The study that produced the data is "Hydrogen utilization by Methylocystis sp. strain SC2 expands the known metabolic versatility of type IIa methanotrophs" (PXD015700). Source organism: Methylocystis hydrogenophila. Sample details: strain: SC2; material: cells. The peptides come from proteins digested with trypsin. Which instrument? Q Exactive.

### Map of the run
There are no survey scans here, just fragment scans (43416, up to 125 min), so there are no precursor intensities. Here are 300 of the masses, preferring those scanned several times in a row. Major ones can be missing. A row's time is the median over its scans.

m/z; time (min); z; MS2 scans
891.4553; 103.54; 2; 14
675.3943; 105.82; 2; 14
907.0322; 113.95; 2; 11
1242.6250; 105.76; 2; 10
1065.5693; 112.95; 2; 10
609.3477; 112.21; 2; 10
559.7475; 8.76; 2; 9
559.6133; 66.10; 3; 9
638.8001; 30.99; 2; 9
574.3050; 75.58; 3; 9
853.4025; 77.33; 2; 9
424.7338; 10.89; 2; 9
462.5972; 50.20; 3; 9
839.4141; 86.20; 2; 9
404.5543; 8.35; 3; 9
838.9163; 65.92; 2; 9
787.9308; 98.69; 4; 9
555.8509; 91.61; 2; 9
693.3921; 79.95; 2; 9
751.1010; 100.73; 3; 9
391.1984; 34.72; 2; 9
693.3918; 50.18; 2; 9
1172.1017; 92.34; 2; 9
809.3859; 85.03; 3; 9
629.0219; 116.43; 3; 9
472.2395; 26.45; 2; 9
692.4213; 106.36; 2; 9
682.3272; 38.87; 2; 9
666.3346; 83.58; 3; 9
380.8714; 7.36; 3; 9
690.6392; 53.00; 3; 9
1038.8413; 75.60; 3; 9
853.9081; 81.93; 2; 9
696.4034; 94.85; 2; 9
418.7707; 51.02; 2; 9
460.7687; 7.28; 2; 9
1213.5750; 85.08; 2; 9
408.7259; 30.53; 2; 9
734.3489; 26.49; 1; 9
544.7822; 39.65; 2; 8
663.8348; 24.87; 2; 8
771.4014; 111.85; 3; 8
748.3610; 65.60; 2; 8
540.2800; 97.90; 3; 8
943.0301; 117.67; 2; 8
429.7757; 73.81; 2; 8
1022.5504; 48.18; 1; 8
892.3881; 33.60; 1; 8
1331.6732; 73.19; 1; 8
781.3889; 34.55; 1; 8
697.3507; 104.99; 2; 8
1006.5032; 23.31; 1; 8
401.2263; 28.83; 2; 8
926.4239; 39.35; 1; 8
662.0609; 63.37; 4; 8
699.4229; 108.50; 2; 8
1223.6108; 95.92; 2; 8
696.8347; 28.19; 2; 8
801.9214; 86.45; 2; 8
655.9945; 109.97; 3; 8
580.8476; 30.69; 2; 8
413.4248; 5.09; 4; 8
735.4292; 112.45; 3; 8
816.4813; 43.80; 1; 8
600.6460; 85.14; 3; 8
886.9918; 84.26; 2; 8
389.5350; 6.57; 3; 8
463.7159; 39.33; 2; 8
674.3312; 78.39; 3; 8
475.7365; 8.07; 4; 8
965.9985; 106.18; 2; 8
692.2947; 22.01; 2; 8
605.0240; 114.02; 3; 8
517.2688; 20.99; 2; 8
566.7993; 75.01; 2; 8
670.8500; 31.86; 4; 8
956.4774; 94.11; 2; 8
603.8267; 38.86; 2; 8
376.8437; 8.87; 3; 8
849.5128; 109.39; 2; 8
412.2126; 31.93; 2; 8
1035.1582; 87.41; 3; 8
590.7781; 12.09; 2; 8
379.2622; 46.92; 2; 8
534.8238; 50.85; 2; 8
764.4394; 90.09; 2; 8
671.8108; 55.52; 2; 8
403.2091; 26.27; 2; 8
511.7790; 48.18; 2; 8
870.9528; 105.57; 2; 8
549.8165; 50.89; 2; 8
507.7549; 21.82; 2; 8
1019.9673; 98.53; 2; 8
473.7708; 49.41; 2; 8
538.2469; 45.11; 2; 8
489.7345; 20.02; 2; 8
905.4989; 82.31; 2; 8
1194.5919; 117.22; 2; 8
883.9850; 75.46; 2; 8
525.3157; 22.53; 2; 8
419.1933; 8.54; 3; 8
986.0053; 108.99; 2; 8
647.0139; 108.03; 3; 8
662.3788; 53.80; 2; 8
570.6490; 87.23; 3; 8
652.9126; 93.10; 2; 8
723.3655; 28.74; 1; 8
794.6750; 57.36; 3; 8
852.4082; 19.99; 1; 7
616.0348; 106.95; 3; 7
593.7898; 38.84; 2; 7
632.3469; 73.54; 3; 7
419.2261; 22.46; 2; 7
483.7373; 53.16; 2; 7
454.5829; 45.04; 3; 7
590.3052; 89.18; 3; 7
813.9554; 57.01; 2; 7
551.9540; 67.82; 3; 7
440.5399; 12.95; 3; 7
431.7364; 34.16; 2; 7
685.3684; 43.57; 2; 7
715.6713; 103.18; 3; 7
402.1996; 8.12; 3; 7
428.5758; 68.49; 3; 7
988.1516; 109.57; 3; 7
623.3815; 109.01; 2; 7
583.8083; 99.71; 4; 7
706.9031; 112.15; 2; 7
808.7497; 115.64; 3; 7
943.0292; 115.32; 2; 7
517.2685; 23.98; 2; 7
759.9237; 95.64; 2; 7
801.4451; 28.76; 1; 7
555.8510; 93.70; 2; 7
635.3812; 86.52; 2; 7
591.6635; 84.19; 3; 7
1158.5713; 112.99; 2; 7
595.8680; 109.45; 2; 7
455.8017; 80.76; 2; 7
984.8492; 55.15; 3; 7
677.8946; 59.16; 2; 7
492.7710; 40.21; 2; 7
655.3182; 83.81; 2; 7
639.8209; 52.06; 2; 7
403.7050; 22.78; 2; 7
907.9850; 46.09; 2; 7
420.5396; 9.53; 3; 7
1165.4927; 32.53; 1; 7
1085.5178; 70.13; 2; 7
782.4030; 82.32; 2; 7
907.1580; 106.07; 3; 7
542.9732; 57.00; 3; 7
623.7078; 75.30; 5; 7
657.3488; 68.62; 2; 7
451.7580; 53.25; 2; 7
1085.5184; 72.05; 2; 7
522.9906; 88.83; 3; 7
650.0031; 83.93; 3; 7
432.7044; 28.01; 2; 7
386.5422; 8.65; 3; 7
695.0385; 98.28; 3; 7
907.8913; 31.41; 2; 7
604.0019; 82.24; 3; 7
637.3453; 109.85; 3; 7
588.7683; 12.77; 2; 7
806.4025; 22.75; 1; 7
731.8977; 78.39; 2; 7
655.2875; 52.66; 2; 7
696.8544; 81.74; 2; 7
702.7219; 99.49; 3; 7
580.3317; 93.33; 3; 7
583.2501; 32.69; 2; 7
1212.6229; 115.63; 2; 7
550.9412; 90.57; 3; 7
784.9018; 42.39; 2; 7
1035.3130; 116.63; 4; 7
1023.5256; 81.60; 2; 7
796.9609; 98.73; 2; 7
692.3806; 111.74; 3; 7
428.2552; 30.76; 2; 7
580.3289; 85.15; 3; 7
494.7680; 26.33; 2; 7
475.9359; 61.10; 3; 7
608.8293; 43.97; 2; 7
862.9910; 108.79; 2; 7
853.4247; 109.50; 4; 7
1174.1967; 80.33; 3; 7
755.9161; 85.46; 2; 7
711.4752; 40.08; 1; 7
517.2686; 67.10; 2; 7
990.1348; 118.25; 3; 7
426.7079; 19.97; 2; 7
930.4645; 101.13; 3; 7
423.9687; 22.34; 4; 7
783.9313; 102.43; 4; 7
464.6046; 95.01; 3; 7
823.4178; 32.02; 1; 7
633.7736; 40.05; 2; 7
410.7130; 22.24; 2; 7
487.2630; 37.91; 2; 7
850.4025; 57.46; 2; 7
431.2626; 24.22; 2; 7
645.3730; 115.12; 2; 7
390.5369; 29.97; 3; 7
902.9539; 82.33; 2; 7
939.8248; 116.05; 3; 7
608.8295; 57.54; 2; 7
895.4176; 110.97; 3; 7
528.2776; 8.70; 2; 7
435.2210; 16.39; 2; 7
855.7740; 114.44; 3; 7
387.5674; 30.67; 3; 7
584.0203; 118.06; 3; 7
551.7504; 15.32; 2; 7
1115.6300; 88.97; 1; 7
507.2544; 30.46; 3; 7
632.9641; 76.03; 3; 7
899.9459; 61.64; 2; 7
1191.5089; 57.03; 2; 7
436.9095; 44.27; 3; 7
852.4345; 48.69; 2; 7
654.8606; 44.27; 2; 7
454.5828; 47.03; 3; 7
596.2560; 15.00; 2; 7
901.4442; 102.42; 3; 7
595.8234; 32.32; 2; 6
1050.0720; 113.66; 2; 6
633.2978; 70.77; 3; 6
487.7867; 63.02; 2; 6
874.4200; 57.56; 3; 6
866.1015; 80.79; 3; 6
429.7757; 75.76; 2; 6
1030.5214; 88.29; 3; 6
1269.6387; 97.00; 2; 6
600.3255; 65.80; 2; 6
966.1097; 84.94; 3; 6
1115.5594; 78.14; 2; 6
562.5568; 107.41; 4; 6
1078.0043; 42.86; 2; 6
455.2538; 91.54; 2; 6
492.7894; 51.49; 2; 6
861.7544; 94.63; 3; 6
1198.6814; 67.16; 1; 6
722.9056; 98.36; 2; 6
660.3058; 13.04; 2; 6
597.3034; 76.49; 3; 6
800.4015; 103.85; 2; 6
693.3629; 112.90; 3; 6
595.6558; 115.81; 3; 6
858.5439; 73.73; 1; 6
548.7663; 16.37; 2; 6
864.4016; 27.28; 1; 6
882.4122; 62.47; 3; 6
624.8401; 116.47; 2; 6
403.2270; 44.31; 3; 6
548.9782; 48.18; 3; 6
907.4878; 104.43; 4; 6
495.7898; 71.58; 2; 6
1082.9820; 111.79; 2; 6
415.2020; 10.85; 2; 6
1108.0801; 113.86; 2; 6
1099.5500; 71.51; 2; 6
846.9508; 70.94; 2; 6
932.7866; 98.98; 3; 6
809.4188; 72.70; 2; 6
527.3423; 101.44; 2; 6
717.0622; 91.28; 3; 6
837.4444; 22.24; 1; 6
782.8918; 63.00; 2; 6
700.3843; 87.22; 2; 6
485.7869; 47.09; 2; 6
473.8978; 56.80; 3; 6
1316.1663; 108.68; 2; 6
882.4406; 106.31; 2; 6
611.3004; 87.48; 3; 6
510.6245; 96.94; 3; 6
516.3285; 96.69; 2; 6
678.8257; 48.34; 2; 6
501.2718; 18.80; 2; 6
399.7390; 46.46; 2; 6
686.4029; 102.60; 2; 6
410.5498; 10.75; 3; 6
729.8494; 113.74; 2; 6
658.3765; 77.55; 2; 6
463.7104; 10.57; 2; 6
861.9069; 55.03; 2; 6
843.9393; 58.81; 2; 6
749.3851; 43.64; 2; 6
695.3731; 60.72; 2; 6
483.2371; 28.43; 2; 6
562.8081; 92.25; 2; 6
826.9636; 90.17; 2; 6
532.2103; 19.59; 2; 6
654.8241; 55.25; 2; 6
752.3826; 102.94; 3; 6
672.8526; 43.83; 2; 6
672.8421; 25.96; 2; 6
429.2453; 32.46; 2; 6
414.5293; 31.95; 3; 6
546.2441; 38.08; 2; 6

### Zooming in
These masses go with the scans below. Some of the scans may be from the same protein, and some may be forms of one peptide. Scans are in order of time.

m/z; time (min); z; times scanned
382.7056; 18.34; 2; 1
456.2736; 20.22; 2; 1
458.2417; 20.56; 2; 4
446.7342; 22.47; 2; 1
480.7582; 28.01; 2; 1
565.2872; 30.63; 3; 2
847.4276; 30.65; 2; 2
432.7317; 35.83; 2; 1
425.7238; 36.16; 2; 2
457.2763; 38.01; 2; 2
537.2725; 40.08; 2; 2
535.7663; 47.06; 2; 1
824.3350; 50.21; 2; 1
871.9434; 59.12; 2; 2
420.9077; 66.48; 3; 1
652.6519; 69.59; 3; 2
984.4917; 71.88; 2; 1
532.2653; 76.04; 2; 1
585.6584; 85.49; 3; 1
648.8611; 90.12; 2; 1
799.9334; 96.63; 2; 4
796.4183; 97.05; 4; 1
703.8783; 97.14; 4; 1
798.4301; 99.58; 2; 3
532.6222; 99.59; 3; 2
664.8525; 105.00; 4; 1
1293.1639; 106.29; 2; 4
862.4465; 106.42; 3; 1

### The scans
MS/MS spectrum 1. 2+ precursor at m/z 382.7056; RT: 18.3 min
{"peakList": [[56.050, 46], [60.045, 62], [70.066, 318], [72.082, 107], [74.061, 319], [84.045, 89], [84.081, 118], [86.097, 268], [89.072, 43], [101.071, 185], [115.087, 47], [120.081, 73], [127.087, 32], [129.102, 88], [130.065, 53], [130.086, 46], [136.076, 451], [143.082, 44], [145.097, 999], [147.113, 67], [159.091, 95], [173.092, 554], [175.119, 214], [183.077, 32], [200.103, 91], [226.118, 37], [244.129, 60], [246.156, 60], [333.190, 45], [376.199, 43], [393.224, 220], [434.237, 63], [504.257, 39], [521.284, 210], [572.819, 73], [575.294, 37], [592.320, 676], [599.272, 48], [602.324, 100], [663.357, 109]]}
Proposed sequence: TAAQFAR
Reliability: 99%
Other possibilities: nothing close
Source protein: Methionine--tRNA ligase (metG, A0ABX6ENX3, Methylocystis rosea)
Identified fragments: a1 74.061 | Q-NH3 immonium 84.045 | Q immonium 101.071 | int. AA-CO 115.087 | F immonium 120.081 | int. AA 143.082 | a2 145.097 | b2 173.092 | y1 175.119 | int. AQ 200.103 | b3-H2O 226.118 | b3 244.129 | y2 246.156 | y3-NH3 376.199 | y3 393.224 | y4-NH3 504.257 | y4 521.284 | y5-NH3 575.294 | y5 592.320 | y6 663.357

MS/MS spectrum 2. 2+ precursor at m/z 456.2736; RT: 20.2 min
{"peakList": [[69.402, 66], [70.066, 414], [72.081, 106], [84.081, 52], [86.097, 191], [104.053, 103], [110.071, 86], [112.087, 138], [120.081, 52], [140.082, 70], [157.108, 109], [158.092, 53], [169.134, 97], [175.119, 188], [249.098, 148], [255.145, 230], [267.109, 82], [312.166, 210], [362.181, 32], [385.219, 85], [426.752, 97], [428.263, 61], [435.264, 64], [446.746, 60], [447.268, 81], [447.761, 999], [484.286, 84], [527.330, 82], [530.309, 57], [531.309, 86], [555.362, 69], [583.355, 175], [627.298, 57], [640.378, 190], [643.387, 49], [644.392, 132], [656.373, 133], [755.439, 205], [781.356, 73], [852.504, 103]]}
Proposed sequence: RVEVVGPR
Reliability: 99%
Other possibilities: nothing close
Source protein: Protein-export membrane protein SecF (secF, A0A3G8M5W3, Methylocystis rosea)
Identified fragments: P immonium 70.066 | V immonium 72.081 | R-NH3 immonium 112.087 | y1-H2O 157.108 | y1-NH3 158.092 | y1 175.119 | y2-NH3 255.145 | y3-NH3 312.166 | b3 385.219 | y4 428.263 | precursor-H2O 2+ 447.268 | precursor-NH3 2+ 447.761 | b4 484.286 | y5 527.330 | a5 555.362 | b5 583.355 | b6 640.378 | y6 656.373 | y7 755.439

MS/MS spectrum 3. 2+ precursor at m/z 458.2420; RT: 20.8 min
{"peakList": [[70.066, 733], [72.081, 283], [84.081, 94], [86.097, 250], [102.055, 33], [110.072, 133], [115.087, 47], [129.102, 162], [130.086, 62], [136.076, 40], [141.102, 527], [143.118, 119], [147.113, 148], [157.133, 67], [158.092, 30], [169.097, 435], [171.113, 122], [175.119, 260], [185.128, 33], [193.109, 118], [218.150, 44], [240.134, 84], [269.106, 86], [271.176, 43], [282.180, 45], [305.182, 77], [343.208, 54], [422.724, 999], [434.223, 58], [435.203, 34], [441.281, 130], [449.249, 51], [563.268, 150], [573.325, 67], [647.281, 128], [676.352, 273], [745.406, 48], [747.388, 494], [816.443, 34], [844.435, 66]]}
Proposed sequence: none found

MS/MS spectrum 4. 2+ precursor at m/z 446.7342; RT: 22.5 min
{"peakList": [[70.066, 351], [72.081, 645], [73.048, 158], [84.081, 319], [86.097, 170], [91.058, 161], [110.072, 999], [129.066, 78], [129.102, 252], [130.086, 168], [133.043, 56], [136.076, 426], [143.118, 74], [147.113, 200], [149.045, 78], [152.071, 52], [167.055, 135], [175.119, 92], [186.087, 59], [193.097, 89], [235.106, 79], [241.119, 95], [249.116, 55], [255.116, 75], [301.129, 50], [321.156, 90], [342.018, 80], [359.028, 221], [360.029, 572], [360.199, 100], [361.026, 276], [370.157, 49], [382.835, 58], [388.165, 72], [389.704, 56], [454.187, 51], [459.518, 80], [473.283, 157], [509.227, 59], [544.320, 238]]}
Proposed sequence: AGGYAIQGR
Reliability: 99%
Other possibilities: nothing close
Source protein: dTTP/UTP pyrophosphatase (maf, A0ABX6EGI0, Methylocystis rosea)
Identified fragments: L/I immonium 86.097 | b2 129.066 | Y immonium 136.076 | y1 175.119 | b3 186.087 | y3 360.199 | y4 473.283 | y5 544.320

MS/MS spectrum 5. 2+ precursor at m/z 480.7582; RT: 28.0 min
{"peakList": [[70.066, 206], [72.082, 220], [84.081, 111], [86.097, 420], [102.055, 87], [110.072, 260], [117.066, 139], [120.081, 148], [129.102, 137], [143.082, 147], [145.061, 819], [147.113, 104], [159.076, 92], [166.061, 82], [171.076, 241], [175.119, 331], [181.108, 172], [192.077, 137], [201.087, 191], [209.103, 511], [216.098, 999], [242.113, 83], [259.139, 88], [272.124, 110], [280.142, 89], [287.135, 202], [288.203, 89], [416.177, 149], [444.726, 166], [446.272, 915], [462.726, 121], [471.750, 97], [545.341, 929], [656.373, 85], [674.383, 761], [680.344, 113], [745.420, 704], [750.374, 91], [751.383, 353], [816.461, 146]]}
Proposed sequence: SGAAEVGTLR
Reliability: 99%
Other possibilities: nothing close
Source protein: Protein-export membrane protein SecF (secF, A0A3G8M5W3, Methylocystis rosea)
Identified fragments: V immonium 72.082 | L/I immonium 86.097 | E immonium 102.055 | a2 117.066 | int. AA 143.082 | b2 145.061 | int. GT 159.076 | y1 175.119 | int. AE 201.087 | b3 216.098 | a4 259.139 | int. AAE 272.124 | b4 287.135 | y2 288.203 | b5 416.177 | y4 446.272 | precursor-H2O 2+ 471.750 | y5 545.341 | y6-H2O 656.373 | y6 674.383 | y7 745.420 | y8 816.461

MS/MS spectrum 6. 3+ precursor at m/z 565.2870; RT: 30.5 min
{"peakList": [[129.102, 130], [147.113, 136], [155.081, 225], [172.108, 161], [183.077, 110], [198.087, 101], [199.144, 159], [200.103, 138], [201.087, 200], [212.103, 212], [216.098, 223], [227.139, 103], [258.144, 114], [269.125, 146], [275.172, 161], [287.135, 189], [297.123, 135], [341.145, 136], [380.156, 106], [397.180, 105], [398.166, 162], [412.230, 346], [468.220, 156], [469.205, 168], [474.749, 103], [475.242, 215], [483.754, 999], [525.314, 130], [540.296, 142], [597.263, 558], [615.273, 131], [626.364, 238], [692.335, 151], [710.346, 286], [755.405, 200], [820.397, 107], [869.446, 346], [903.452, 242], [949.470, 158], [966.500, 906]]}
Proposed sequence: QASQAELPNE(+14.02)SIHQK
Reliability: 55%
Other possibilities: nothing close
Source protein: Flagellar motor protein MotA (EHO51_00505, A0A3G8M232, Methylocystis rosea), if the peptide is right
Identified fragments: y1-H2O 129.102 | y1 147.113 | a2 172.108 | b2-NH3 183.077 | int. SQ-H2O 198.087 | b2 200.103 | int. AE 201.087 | int. PN 212.103 | int. SQ 216.098 | y2-NH3 258.144 | b3-H2O 269.125 | y2 275.172 | b3 287.135 | b4-H2O 397.180 | b4-NH3 398.166 | y3 412.230 | b5-H2O 468.220 | b5-NH3 469.205 | y8-H2O 2+ 474.749 | y8-NH3 2+ 475.242 | y8 2+ 483.754 | y4 525.314 | y9 2+ 540.296 | b6-H2O 597.263 | b6 615.273 | int. PNE(+14.02)SIH 692.335 | b13 2+ 710.346 | y6 755.405 | y7 869.446 | y8-NH3 949.470 | y8 966.500

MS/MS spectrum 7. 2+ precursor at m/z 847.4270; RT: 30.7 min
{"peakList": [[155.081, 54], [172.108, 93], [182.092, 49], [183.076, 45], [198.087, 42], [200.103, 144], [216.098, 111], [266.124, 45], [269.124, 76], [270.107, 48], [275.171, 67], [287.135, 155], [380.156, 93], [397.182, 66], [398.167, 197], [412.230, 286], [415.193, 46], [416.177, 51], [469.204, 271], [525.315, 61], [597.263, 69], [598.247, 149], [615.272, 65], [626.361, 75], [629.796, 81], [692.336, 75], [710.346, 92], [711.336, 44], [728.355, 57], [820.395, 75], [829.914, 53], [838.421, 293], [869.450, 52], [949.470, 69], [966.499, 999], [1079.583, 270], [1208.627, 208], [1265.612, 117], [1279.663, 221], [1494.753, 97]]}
Proposed sequence: QASQAELPNE(+14.02)SIHQK
Reliability: 55%
Other possibilities: nothing close
Source protein: Flagellar motor protein MotA (EHO51_00505, A0A3G8M232, Methylocystis rosea), if the peptide is right
Identified fragments: a2 172.108 | b2-H2O 182.092 | b2-NH3 183.076 | int. SQ-H2O 198.087 | b2 200.103 | int. SQ 216.098 | int. HQ 266.124 | b3-H2O 269.124 | b3-NH3 270.107 | y2 275.171 | b3 287.135 | b4-H2O 397.182 | b4-NH3 398.167 | y3 412.230 | b4 415.193 | int. SQAE 416.177 | b5-NH3 469.204 | y4 525.315 | b6-H2O 597.263 | b6-NH3 598.247 | b6 615.272 | int. PNE(+14.02)SIH 692.336 | b13 2+ 710.346 | b7-NH3 711.336 | b7 728.355 | precursor-H2O 2+ 838.421 | y7 869.450 | y8-NH3 949.470 | y8 966.499 | y9 1079.583 | y10 1208.627 | y11 1279.663 | y13 1494.753

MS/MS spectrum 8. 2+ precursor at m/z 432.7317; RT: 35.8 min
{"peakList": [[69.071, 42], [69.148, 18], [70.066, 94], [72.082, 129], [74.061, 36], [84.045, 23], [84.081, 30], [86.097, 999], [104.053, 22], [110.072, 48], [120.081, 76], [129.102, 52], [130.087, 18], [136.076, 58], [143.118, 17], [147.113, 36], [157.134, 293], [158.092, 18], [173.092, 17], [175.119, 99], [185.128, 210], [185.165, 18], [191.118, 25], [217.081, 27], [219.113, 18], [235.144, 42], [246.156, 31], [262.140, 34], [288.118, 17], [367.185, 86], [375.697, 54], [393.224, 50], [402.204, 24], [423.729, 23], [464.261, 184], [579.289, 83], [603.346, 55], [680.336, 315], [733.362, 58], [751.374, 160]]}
Proposed sequence: IATDAFAR
Reliability: 99%
Other possibilities: nothing close
Source protein: Methionine--tRNA ligase (metG, A0ABX6ENX3, Methylocystis rosea)
Identified fragments: T immonium 74.061 | L/I immonium 86.097 | F immonium 120.081 | a2 157.134 | y1-NH3 158.092 | int. AT 173.092 | y1 175.119 | b2 185.128 | int. AF-CO 191.118 | int. TD 217.081 | int. AF 219.113 | y2 246.156 | int. ATD 288.118 | y7-H2O 2+ 367.185 | y3 393.224 | precursor-H2O 2+ 423.729 | y4 464.261 | y5 579.289 | y6 680.336 | y7-H2O 733.362 | y7 751.374

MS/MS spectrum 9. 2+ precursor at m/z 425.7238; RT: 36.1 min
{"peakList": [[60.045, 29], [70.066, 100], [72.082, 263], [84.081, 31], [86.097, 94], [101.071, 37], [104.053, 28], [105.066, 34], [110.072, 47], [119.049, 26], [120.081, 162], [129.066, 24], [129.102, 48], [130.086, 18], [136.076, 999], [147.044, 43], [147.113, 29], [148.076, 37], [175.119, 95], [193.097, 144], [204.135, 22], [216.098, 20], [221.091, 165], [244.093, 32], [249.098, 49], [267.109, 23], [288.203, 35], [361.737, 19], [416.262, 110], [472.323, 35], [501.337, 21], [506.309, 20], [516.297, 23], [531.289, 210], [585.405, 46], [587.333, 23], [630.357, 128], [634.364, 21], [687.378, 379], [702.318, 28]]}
Proposed sequence: YGVDQLR
Reliability: 99%
Other possibilities: nothing close
Source protein: Methionine--tRNA ligase (metG, A0ABX6ENX3, Methylocystis rosea)
Identified fragments: V immonium 72.082 | L/I immonium 86.097 | Q immonium 101.071 | Y immonium 136.076 | y1 175.119 | a2 193.097 | int. DQ-CO 216.098 | b2 221.091 | int. DQ 244.093 | y2 288.203 | y3 416.262 | y4 531.289 | y5 630.357 | y6 687.378

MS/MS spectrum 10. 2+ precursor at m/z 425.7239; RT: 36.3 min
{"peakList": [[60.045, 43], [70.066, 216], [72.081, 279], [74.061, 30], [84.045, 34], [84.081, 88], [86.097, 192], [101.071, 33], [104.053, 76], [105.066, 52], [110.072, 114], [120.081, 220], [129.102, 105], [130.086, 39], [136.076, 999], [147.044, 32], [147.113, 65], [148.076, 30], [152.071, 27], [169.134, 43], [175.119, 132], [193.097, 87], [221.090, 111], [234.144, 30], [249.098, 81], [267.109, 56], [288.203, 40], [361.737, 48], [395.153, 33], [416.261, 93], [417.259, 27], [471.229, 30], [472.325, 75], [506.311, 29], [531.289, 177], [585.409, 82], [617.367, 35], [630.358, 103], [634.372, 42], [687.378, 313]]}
The same precursor as scan 9 and at about the same time. The peaks in common include that scan's b2, y1, y2, y3, y4, y5 and y6.
Proposed sequence: YGVDQLR
Reliability: 99%
Other possibilities: nothing close
Source protein: Methionine--tRNA ligase (metG, A0ABX6ENX3, Methylocystis rosea)
Identified fragments: V immonium 72.081 | Q-NH3 immonium 84.045 | L/I immonium 86.097 | Q immonium 101.071 | Y immonium 136.076 | y1 175.119 | a2 193.097 | b2 221.090 | y2 288.203 | y3 416.261 | y4 531.289 | y5 630.358 | y6 687.378

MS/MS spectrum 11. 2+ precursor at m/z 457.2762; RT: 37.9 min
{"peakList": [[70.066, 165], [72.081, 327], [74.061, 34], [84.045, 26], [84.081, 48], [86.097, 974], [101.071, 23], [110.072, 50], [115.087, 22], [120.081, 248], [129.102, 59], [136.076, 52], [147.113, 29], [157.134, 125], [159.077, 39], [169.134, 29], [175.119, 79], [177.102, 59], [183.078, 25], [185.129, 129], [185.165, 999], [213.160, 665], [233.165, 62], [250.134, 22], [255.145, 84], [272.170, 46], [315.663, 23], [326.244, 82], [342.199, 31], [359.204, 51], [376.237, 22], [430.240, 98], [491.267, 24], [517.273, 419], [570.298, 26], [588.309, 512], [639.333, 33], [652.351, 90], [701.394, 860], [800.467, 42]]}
Proposed sequence: LVLASASPR
Reliability: 99%
Other possibilities: nothing close
Source protein: dTTP/UTP pyrophosphatase (maf, A0ABX6EGI0, Methylocystis rosea)
Identified fragments: P immonium 70.066 | V immonium 72.081 | L/I immonium 86.097 | int. LA-CO 157.134 | int. AS 159.077 | y1 175.119 | int. LA 185.129 | a2 185.165 | b2 213.160 | y5-H2O 2+ 250.134 | y2-NH3 255.145 | y2 272.170 | b3 326.244 | y7-H2O 2+ 342.199 | y3 359.204 | y4 430.240 | y5 517.273 | y6-H2O 570.298 | y6 588.309 | y7 701.394 | y8 800.467

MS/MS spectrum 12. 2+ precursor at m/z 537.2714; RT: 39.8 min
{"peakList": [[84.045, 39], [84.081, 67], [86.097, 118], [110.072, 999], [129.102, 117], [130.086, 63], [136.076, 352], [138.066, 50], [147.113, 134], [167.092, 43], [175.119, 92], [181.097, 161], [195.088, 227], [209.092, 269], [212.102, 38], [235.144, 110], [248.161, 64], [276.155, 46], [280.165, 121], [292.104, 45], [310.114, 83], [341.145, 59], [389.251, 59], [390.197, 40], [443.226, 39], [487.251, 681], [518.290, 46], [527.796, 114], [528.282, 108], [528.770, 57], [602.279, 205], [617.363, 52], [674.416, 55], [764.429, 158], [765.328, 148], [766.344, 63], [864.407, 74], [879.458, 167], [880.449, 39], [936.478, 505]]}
Proposed sequence: HGDFVELTR
Reliability: 99%
Other possibilities: nothing close
Source protein: YfhO family protein (F7D13_11210, A0ABX6EK74, Methylocystis rosea)
Identified fragments: E-H2O immonium 84.045 | L/I immonium 86.097 | H immonium 110.072 | a2 167.092 | y1 175.119 | b2 195.088 | b3-H2O 292.104 | b3 310.114 | y3 389.251 | y4 518.290 | y5 617.363 | y6 764.429 | y7 879.458 | y8 936.478

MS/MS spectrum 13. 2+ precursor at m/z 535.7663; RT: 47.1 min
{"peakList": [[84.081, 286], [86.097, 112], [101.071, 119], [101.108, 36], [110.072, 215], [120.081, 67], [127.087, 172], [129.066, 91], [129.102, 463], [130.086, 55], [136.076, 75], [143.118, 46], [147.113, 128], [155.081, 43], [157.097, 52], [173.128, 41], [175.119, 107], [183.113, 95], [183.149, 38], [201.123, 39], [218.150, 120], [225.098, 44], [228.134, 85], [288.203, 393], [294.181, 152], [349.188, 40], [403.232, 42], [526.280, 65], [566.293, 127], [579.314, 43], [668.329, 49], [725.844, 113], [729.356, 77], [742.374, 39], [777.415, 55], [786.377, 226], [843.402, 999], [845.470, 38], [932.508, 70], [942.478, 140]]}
Proposed sequence: GAVGGYYDLR
Reliability: 99%
Other possibilities: nothing close
Source protein: Protein-export membrane protein SecF (secF, A0A3G8M5W3, Methylocystis rosea)
Identified fragments: L/I immonium 86.097 | a2 101.071 | b2 129.066 | int. VG-CO 129.102 | Y immonium 136.076 | int. VG 157.097 | y1 175.119 | b3 228.134 | y2 288.203 | y3 403.232 | y4 566.293 | y5 729.356 | y6 786.377 | y7 843.402

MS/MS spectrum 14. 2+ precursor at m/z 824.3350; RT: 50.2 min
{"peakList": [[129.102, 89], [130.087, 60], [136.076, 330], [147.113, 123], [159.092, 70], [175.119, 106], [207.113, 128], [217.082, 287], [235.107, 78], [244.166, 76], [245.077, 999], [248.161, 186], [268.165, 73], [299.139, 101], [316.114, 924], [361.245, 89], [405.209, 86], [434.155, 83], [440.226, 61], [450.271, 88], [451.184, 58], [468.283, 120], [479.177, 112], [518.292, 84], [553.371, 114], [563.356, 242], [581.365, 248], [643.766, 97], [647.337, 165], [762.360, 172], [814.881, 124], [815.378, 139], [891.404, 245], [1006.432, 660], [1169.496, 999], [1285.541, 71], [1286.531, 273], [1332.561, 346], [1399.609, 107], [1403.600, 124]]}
Proposed sequence: DEAYYDEDELTER
Reliability: 99%
Other possibilities: nothing close
Source protein: Methionine--tRNA ligase (metG, A0ABX6ENX3, Methylocystis rosea)
Identified fragments: Y immonium 136.076 | y1 175.119 | int. AY-CO 207.113 | a2 217.082 | int. AY 235.107 | b2 245.077 | b3 316.114 | y3 405.209 | a4 451.184 | b4 479.177 | y4 518.292 | y5 647.337 | y6 762.360 | y7 891.404 | y8 1006.432 | y9 1169.496 | y10 1332.561 | y11 1403.600

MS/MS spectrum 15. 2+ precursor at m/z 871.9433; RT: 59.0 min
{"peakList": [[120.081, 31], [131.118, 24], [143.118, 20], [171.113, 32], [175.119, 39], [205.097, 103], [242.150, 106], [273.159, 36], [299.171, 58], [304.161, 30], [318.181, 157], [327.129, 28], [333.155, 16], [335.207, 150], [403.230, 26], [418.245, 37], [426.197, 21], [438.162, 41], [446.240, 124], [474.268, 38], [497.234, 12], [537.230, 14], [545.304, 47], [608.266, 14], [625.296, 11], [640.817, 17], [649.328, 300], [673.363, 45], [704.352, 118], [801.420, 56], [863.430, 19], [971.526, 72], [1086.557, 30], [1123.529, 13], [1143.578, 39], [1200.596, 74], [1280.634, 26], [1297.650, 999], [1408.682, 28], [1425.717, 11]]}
Proposed sequence: FGLQPGGDVAQQAAVER
Reliability: 99%
Other possibilities: nothing close
Source protein: Protein-export membrane protein SecF (secF, A0A3G8M5W3, Methylocystis rosea)
Identified fragments: F immonium 120.081 | int. GL-CO 143.118 | int. GL 171.113 | y1 175.119 | b2 205.097 | int. LQ 242.150 | int. GLQ 299.171 | y2 304.161 | b3 318.181 | int. PGGD 327.129 | y3 403.230 | a4 418.245 | int. PGGDV 426.197 | b4 446.240 | y4 474.268 | int. PGGDVA 497.234 | y5 545.304 | y13-NH3 2+ 640.817 | y13 2+ 649.328 | y6 673.363 | y14-H2O 2+ 704.352 | y7 801.420 | precursor-NH3 2+ 863.430 | y9 971.526 | y10 1086.557 | y11 1143.578 | y12 1200.596 | y13-NH3 1280.634 | y13 1297.650 | y14-NH3 1408.682 | y14 1425.717

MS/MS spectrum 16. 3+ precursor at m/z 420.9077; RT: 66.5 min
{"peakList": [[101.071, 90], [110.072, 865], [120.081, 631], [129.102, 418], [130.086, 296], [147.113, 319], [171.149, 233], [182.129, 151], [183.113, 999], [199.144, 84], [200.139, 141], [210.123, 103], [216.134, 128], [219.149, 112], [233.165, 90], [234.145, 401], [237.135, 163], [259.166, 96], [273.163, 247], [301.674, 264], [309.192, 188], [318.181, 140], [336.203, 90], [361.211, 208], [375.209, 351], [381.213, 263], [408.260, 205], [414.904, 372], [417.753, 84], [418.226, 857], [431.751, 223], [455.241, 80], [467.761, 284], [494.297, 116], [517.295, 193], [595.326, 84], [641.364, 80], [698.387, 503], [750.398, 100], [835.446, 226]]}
Proposed sequence: QVVVHGFLFSK
Reliability: 99%
Other possibilities: nothing close
Source protein: Methionine--tRNA ligase (metG, A0ABX6ENX3, Methylocystis rosea)
Identified fragments: a1 101.071 | H immonium 110.072 | F immonium 120.081 | y1-H2O 129.102 | y1-NH3 130.086 | y1 147.113 | int. VV-CO 171.149 | int. VV 199.144 | a2 200.139 | b2-H2O 210.123 | y2-H2O 216.134 | y2 234.145 | int. VH 237.135 | b5-H2O 2+ 273.163 | b6-H2O 2+ 301.674 | b3-H2O 309.192 | int. GFL 318.181 | int. VVH 336.203 | b7-H2O 2+ 375.209 | y3 381.213 | b4-H2O 408.260 | precursor-H2O 3+ 414.904 | y7 2+ 418.226 | b8-H2O 2+ 431.751 | int. HGFL 455.241 | y8 2+ 467.761 | y4 494.297 | y9 2+ 517.295 | y5 641.364 | y6 698.387 | b7-NH3 750.398 | y7 835.446

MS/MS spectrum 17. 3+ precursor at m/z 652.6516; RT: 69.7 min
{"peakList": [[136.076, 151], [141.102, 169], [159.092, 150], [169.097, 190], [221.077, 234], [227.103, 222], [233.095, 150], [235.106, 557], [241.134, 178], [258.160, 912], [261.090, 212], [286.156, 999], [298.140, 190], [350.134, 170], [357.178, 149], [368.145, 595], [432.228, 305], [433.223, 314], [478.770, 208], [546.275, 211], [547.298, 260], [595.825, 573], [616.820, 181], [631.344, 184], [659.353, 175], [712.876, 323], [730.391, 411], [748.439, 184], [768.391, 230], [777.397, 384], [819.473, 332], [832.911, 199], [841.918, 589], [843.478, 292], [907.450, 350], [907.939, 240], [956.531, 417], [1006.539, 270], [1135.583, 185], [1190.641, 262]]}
Proposed sequence: no confident match

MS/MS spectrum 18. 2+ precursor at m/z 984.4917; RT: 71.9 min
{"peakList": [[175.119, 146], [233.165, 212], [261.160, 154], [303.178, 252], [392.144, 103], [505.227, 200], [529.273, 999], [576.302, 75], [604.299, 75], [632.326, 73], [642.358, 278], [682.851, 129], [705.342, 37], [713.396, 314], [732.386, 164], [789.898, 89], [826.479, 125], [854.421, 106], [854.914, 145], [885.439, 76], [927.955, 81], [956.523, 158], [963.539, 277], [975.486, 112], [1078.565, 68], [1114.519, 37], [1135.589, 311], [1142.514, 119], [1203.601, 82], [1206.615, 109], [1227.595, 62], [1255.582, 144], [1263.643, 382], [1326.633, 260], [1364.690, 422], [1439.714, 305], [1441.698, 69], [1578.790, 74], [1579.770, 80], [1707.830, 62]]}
Proposed sequence: LFEDVTGAGDHLALPEQR
Reliability: 99%
Other possibilities: nothing close
Source protein: YfhO family protein (F7D13_11210, A0ABX6EK74, Methylocystis rosea)
Identified fragments: y1 175.119 | a2 233.165 | b2 261.160 | y2 303.178 | int. FED 392.144 | b4 505.227 | y4 529.273 | a5 576.302 | b5 604.299 | y12 2+ 632.326 | y5 642.358 | y13 2+ 682.851 | b6 705.342 | y6 713.396 | y14 2+ 732.386 | y15 2+ 789.898 | y7 826.479 | y16 2+ 854.421 | y17 2+ 927.955 | y8 963.539 | precursor-H2O 2+ 975.486 | y9 1078.565 | a11 1114.519 | y10 1135.589 | b11 1142.514 | y11 1206.615 | y12 1263.643 | b13 1326.633 | y13 1364.690 | b14 1439.714 | y15 1578.790 | y16 1707.830

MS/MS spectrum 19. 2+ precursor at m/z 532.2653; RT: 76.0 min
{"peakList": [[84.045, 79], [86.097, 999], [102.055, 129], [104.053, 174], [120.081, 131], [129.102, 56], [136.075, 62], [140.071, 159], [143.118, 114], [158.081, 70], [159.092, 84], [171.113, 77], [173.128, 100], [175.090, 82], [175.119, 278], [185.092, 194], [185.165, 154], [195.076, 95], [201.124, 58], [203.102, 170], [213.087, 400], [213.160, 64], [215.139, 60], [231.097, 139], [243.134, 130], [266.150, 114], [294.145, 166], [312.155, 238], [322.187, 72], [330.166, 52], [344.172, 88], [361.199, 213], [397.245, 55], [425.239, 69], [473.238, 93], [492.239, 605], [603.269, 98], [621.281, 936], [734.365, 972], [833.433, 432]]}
Proposed sequence: ETVLEMWR
Reliability: 99%
Other possibilities: nothing close
Source protein: Methionine--tRNA ligase (metG, A0ABX6ENX3, Methylocystis rosea)
Identified fragments: E-H2O immonium 84.045 | L/I immonium 86.097 | a1 102.055 | M immonium 104.053 | W immonium 159.092 | int. TV-CO 173.128 | y1 175.119 | int. VL-CO 185.165 | int. TV 201.124 | a2 203.102 | b2-H2O 213.087 | int. VL 213.160 | int. LE-CO 215.139 | b2 231.097 | int. LE 243.134 | b3-H2O 312.155 | b3 330.166 | y2-NH3 344.172 | y2 361.199 | b4-H2O 425.239 | y3 492.239 | y4-H2O 603.269 | y4 621.281 | y5 734.365 | y6 833.433

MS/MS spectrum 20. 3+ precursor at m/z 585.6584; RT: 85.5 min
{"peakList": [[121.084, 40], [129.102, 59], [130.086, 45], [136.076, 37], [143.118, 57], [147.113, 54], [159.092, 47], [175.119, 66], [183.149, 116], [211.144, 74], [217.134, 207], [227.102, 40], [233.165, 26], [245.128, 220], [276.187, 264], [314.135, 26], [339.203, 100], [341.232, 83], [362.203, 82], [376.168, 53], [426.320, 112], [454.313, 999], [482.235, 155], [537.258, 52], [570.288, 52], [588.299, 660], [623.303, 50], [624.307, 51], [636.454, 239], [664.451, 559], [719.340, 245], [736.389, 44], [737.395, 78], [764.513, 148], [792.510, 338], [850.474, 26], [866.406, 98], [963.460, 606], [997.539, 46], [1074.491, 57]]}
Proposed sequence: RLAIPLQPFMPESAGK
Reliability: 99%
Other possibilities: nothing close
Source protein: Methionine--tRNA ligase (metG, A0ABX6ENX3, Methylocystis rosea)
Identified fragments: y1-H2O 129.102 | y1-NH3 130.086 | y1 147.113 | int. IP-CO 183.149 | int. IP 211.144 | int. PF-CO 217.134 | int. PE 227.102 | int. PF 245.128 | b5 2+ 276.187 | int. PES 314.135 | int. PLQ 339.203 | b3 341.232 | y4 362.203 | int. PFM 376.168 | a4 426.320 | b4 454.313 | y9 2+ 482.235 | y10-H2O 2+ 537.258 | y6-H2O 570.288 | y6 588.299 | a6 636.454 | b6 664.451 | y7 719.340 | a7 764.513 | b7 792.510 | y8 866.406 | y9 963.460 | y10-NH3 1074.491

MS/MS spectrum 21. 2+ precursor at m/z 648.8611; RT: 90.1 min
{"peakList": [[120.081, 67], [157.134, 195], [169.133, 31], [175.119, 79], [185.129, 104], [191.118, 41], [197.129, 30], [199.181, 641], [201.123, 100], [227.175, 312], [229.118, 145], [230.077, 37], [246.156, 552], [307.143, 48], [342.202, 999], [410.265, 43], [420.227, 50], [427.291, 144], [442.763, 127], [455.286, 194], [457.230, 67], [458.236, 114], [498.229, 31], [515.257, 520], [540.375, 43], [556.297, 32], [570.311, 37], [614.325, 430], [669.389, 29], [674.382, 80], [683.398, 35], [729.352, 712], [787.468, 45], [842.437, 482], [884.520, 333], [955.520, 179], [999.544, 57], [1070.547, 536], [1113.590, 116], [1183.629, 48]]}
Proposed sequence: LLDLLGVGPDER
Reliability: 99%
Other possibilities: nothing close
Source protein: Methionine--tRNA ligase (metG, A0ABX6ENX3, Methylocystis rosea)
Identified fragments: y1 175.119 | a2 199.181 | int. LD-CO 201.123 | b2 227.175 | int. LD 229.118 | b3 342.202 | a4 427.291 | b4 455.286 | y4-H2O 498.229 | y7 729.352 | y8 842.437 | y9 955.520 | y10 1070.547 | y11 1183.629
Further peaks fit a co-eluting peptide: AINDPLGDLLTR [z=2] - b2 185.129 | y6 674.382 | y7 787.468 | y8 884.520 | y9 999.544 | y10 1113.590

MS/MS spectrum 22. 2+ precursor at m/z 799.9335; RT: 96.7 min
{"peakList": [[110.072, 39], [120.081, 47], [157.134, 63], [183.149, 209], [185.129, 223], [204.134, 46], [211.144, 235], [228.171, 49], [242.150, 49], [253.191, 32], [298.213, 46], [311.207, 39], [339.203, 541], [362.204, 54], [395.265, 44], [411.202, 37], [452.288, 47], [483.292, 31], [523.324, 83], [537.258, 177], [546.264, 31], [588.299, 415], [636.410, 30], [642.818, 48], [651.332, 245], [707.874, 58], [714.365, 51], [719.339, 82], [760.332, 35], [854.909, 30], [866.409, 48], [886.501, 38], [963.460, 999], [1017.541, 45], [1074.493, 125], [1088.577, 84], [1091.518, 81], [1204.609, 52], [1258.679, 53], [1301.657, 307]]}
Compared with scan 20, this peptide measures about 156.10 Da lighter. Recurring here: that scan's y4, y6, y7, y8 and y9. Shifted by that mass: that scan's b3 to 185.129 (b2 here), b4 to 298.213 (b3 here), b7 to 636.410 (b6 here).
Proposed sequence: LAIPLQPFMPESAGK
Reliability: 99%
Other possibilities: nothing close
Source protein: Methionine--tRNA ligase (metG, A0ABX6ENX3, Methylocystis rosea)
Identified fragments: F immonium 120.081 | a2 157.134 | int. IP-CO 183.149 | b2 185.129 | y2 204.134 | int. IP 211.144 | int. LQ 242.150 | b3 298.213 | int. PLQ 339.203 | y4 362.204 | b4 395.265 | int. IPLQ 452.288 | y10-H2O 2+ 537.258 | y10 2+ 546.264 | y6 588.299 | b6 636.410 | y12-NH3 2+ 642.818 | y12 2+ 651.332 | y13 2+ 707.874 | int. PLQPFM 714.365 | y7 719.339 | y8 866.409 | y9 963.460 | y10-NH3 1074.493 | y10 1091.518 | y11 1204.609 | y12 1301.657

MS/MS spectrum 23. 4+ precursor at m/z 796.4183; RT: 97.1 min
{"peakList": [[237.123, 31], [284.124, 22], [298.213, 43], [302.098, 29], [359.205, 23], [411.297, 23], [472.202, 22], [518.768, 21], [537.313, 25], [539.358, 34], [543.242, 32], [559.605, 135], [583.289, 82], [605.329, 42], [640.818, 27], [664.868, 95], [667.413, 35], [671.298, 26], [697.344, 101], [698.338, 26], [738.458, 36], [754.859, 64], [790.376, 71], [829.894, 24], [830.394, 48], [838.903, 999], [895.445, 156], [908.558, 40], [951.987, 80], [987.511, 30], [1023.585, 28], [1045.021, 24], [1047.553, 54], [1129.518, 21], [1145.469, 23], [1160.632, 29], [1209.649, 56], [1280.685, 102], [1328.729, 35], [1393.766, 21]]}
Proposed sequence: LALLQQAGLDADALLPADIDETPHRGESPR
Reliability: 99%
Other possibilities: nothing close
Source protein: dTTP/UTP pyrophosphatase (maf, A0ABX6EGI0, Methylocystis rosea)
Identified fragments: int. PAD 284.124 | b3 298.213 | int. DAD 302.098 | y3 359.205 | b4 411.297 | y9 2+ 518.768 | b5 539.358 | y15 3+ 559.605 | y10 2+ 583.289 | b6 667.413 | y12 2+ 697.344 | b7 738.458 | y13 2+ 754.859 | y14 2+ 790.376 | y15-H2O 2+ 829.894 | y15-NH3 2+ 830.394 | y15 2+ 838.903 | y16 2+ 895.445 | b9 908.558 | y17 2+ 951.987 | y18 2+ 987.511 | b10 1023.585 | y19 2+ 1045.021 | b12 1209.649 | b13 1280.685 | b14 1393.766

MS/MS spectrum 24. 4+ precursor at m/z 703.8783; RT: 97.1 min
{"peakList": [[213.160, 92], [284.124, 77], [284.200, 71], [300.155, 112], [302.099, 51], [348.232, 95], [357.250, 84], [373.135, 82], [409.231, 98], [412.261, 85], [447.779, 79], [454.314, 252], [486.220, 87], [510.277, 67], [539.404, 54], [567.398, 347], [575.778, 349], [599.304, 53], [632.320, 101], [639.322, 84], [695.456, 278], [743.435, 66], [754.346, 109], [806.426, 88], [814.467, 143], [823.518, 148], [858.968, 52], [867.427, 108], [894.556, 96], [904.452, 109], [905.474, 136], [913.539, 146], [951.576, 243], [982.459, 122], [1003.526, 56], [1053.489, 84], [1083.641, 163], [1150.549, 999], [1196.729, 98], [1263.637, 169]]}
Proposed sequence: RLALLQQAGLDADALLPADIDETPHR
Reliability: 99%
Other possibilities: nothing close
Source protein: dTTP/UTP pyrophosphatase (maf, A0ABX6EGI0, Methylocystis rosea)
Identified fragments: int. PAD 284.124 | b5 2+ 284.200 | int. LDA 300.155 | int. DAD 302.099 | b6 2+ 348.232 | int. DADA 373.135 | y3 409.231 | b7 2+ 412.261 | b8 2+ 447.779 | b4 454.314 | y4 510.277 | a5 539.404 | b5 567.398 | y10 2+ 575.778 | y11 2+ 632.320 | y5 639.322 | b6 695.456 | y6 754.346 | b7 823.518 | y7 867.427 | b8 894.556 | b9 951.576 | y8 982.459 | y9 1053.489 | y10 1150.549 | y11 1263.637

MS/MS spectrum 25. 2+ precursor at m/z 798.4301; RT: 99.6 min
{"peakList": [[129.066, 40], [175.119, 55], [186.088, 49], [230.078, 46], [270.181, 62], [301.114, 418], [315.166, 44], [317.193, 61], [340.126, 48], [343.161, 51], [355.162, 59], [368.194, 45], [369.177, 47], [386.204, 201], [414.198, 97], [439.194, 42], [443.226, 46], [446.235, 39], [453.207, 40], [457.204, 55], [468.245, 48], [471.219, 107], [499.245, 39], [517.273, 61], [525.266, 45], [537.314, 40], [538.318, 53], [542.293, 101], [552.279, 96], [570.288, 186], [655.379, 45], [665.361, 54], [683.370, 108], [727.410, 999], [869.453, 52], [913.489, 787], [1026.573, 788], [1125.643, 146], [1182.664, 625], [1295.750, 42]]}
Proposed sequence: AGGDIGVLWPIAEAAR
Reliability: 99%
Other possibilities: nothing close
Source protein: Flagellar motor protein MotA (EHO51_00505, A0A3G8M232, Methylocystis rosea)
Identified fragments: b2 129.066 | y1 175.119 | b3 186.088 | int. GGD 230.078 | int. IGV 270.181 | b4 301.114 | y3 317.193 | int. GGDI 343.161 | a5 386.204 | b5 414.198 | a6 443.226 | y4 446.235 | b6-H2O 453.207 | b6 471.219 | y5 517.273 | a7 542.293 | b7-H2O 552.279 | b7 570.288 | a8 655.379 | b8-H2O 665.361 | b8 683.370 | y7 727.410 | b9 869.453 | y8 913.489 | y9 1026.573 | y10 1125.643 | y11 1182.664 | y12 1295.750

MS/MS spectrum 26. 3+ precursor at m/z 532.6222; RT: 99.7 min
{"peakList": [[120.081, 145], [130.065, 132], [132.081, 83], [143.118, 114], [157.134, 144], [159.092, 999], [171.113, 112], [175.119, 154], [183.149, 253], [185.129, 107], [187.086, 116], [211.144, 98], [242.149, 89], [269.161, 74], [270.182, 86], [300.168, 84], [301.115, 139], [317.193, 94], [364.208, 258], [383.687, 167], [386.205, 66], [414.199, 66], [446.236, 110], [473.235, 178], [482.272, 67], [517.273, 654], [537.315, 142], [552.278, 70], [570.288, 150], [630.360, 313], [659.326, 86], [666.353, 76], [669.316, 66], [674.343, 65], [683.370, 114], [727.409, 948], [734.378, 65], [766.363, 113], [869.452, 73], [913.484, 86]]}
Same neutral mass as scan 25, at another charge and at about the same time. Shared peaks include that scan's b8, b9, y1, y3, y4, y5, y7 and y8.
Proposed sequence: AGGDIGVLWPIAEAAR
Reliability: 99%
Other possibilities: nothing close
Source protein: Flagellar motor protein MotA (EHO51_00505, A0A3G8M232, Methylocystis rosea)
Identified fragments: int. IG-CO 143.118 | int. IA-CO 157.134 | W immonium 159.092 | int. IG 171.113 | y1 175.119 | int. PI-CO 183.149 | int. IA 185.129 | int. PI 211.144 | int. IGV 270.182 | y3-NH3 300.168 | b4 301.115 | y3 317.193 | y7 2+ 364.208 | a5 386.205 | b5 414.199 | y4 446.236 | y5 517.273 | b7-H2O 552.278 | b7 570.288 | y6 630.360 | b8 683.370 | y7 727.409 | b9 869.452 | y8 913.484

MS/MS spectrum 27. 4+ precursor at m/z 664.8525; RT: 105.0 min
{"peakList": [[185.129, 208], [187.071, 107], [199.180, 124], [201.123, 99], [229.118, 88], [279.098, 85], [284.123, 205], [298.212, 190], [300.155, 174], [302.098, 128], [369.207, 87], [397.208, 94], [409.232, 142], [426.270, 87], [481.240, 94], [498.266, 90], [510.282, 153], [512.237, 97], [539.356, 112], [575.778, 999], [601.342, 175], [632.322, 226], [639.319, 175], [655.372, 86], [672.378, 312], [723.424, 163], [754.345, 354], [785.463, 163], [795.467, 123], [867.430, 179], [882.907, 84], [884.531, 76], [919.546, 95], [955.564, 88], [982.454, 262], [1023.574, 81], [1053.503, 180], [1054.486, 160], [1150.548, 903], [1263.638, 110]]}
Against scan 24, the neutral mass is about 156.10 Da lighter. Shared peaks include that scan's y6, y7, y8, y9, y10, y10 2+, y11 and y11 2+. Shifted by that mass: that scan's b4 to 298.212 (b3 here), b6 to 539.356 (b5 here), b9 to 795.467 (b8 here).
Proposed sequence: LALLQQAGLDADALLPADIDETPHR
Reliability: 99%
Other possibilities: nothing close
Source protein: dTTP/UTP pyrophosphatase (maf, A0ABX6EGI0, Methylocystis rosea)
Identified fragments: b2 185.129 | int. DA 187.071 | int. LD-CO 201.123 | int. LD 229.118 | int. PAD 284.123 | b3 298.212 | int. LDA 300.155 | int. DAD 302.098 | int. LPAD 397.208 | y3 409.232 | int. ALLQ 426.270 | y4 510.282 | int. PADID 512.237 | b5 539.356 | y10 2+ 575.778 | y11 2+ 632.322 | y5 639.319 | y6 754.345 | b8 795.467 | y7 867.430 | y8 982.454 | b10 1023.574 | y9 1053.503 | y10 1150.548 | y11 1263.638
Further peaks fit a co-eluting peptide: GNLNVISDAGVAVLAANAGLR [z=3] - b5 498.266 | y6 601.342 | y7 672.378 | y8 785.463 | y9 884.531 | y10 955.564

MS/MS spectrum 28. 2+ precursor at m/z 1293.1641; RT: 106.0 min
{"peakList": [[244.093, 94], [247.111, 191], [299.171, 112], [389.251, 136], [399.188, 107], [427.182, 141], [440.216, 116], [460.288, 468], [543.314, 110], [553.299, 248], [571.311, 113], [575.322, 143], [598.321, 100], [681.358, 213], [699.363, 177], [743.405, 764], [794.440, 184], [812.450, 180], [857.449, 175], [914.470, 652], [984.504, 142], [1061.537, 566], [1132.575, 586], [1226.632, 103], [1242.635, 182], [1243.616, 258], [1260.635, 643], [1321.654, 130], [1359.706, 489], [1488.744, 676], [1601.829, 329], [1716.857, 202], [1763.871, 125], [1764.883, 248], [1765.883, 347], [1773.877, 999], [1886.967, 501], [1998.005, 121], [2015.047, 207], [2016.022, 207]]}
Proposed sequence: TLGEGLQLGDIEVQAFGNPADATLR
Reliability: 99%
Other possibilities: nothing close
Source protein: Protein-export membrane protein SecF (secF, A0A3G8M5W3, Methylocystis rosea)
Identified fragments: int. GEG 244.093 | int. GLQ 299.171 | y3 389.251 | b5-H2O 440.216 | y4 460.288 | a6 543.314 | b6-H2O 553.299 | b6 571.311 | b7-H2O 681.358 | b7 699.363 | y7 743.405 | b8-H2O 794.440 | b8 812.450 | y8 857.449 | y9 914.470 | b10 984.504 | y10 1061.537 | y11 1132.575 | b12 1226.632 | y24 2+ 1242.635 | y12-NH3 1243.616 | y12 1260.635 | y13 1359.706 | y14 1488.744 | y15 1601.829 | y16 1716.857 | y17 1773.877 | y18 1886.967 | y19-NH3 1998.005

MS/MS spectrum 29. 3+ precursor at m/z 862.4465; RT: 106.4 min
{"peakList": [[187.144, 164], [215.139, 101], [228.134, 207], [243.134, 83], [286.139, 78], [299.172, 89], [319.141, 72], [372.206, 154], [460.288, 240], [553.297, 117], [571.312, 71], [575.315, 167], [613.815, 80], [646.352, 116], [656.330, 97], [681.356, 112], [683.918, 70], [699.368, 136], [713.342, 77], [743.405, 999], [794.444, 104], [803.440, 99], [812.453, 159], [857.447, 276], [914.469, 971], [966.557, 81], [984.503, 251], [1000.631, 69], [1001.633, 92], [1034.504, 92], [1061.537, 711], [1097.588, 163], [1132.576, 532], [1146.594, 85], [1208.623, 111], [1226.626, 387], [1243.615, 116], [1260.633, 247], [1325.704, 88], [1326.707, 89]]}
Same neutral mass as scan 28, in a different charge state and at about the same time. Shared peaks include scan 28's b12, y4, y7, y8, y9, y10, y11 and y12.
Proposed sequence: TLGEGLQLGDIEVQAFGNPADATLR
Reliability: 99%
Other possibilities: nothing close
Source protein: Protein-export membrane protein SecF (secF, A0A3G8M5W3, Methylocystis rosea)
Identified fragments: a2 187.144 | b2 215.139 | int. VQ 228.134 | int. IE 243.134 | int. LGD 286.139 | int. GLQ 299.172 | int. FGN 319.141 | y7 2+ 372.206 | y4 460.288 | b6-H2O 553.297 | b6 571.312 | y5 575.315 | y6 646.352 | b7-H2O 681.356 | b7 699.368 | y7 743.405 | b8-H2O 794.444 | b8 812.453 | y8 857.447 | y9 914.469 | b10 984.503 | y10 1061.537 | b11 1097.588 | y11 1132.576 | b12-H2O 1208.623 | b12 1226.626 | y12-NH3 1243.615 | y12 1260.633 | b13 1325.704 | b13 M+1 1326.707

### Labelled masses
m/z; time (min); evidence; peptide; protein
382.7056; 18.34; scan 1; TAAQFAR; metG
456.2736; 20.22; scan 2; RVEVVGPR; secF
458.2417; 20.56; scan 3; unassigned; -
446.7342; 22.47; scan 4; AGGYAIQGR; maf
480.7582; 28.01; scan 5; SGAAEVGTLR; secF
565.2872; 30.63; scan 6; QASQAELPNE(+14.02)SIHQK (uncertain); Flagellar motor protein MotA (A0A3G8M232), if the peptide is right
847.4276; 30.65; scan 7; QASQAELPNE(+14.02)SIHQK (uncertain); Flagellar motor protein MotA (A0A3G8M232), if the peptide is right
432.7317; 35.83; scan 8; IATDAFAR; metG
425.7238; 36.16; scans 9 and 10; YGVDQLR; metG
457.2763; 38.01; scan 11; LVLASASPR; maf
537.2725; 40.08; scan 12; HGDFVELTR; YfhO family protein (A0ABX6EK74)
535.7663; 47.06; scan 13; GAVGGYYDLR; secF
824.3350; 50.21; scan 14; DEAYYDEDELTER; metG
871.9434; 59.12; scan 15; FGLQPGGDVAQQAAVER; secF
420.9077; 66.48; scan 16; QVVVHGFLFSK; metG
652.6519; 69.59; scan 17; unassigned; -
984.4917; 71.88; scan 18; LFEDVTGAGDHLALPEQR; YfhO family protein (A0ABX6EK74)
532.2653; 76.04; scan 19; ETVLEMWR; metG
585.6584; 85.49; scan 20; RLAIPLQPFMPESAGK; metG
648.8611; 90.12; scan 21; LLDLLGVGPDER; metG
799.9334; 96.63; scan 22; LAIPLQPFMPESAGK; metG
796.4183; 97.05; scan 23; LALLQQAGLDADALLPADIDETPHRGESPR; maf
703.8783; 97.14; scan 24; RLALLQQAGLDADALLPADIDETPHR; maf
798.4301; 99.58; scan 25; AGGDIGVLWPIAEAAR; Flagellar motor protein MotA (A0A3G8M232)
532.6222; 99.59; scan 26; AGGDIGVLWPIAEAAR; Flagellar motor protein MotA (A0A3G8M232)
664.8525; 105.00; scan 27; LALLQQAGLDADALLPADIDETPHR; maf
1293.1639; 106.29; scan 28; TLGEGLQLGDIEVQAFGNPADATLR; secF
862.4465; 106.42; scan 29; TLGEGLQLGDIEVQAFGNPADATLR; secF

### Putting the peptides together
- Scans 1, 8, 9, 10, 14, 16, 19, 20, 21 and 22: 9 peptides of Methionine--tRNA ligase (metG, A0ABX6ENX3, Methylocystis rosea). These scans cover residues 22-29, 69-75, 97-104, 125-137, 284-294, 315-321 and 452-479 of its 512 residues.
- Scans 2, 5, 13, 15, 28 and 29: 5 peptides of Protein-export membrane protein SecF (secF, A0A3G8M5W3, Methylocystis rosea). These scans cover residues 60-111 and 114-131 of its 351 residues.
- Scans 4, 11, 23, 24 and 27: 5 peptides of dTTP/UTP pyrophosphatase (maf, A0ABX6EGI0, Methylocystis rosea). These scans cover residues 12-51 and 162-170 of its 212 residues.
- Scans 12 and 18: 2 peptides of YfhO family protein (F7D13_11210, A0ABX6EK74, Methylocystis rosea). These scans cover residues 553-570 and 607-615 of its 762 residues.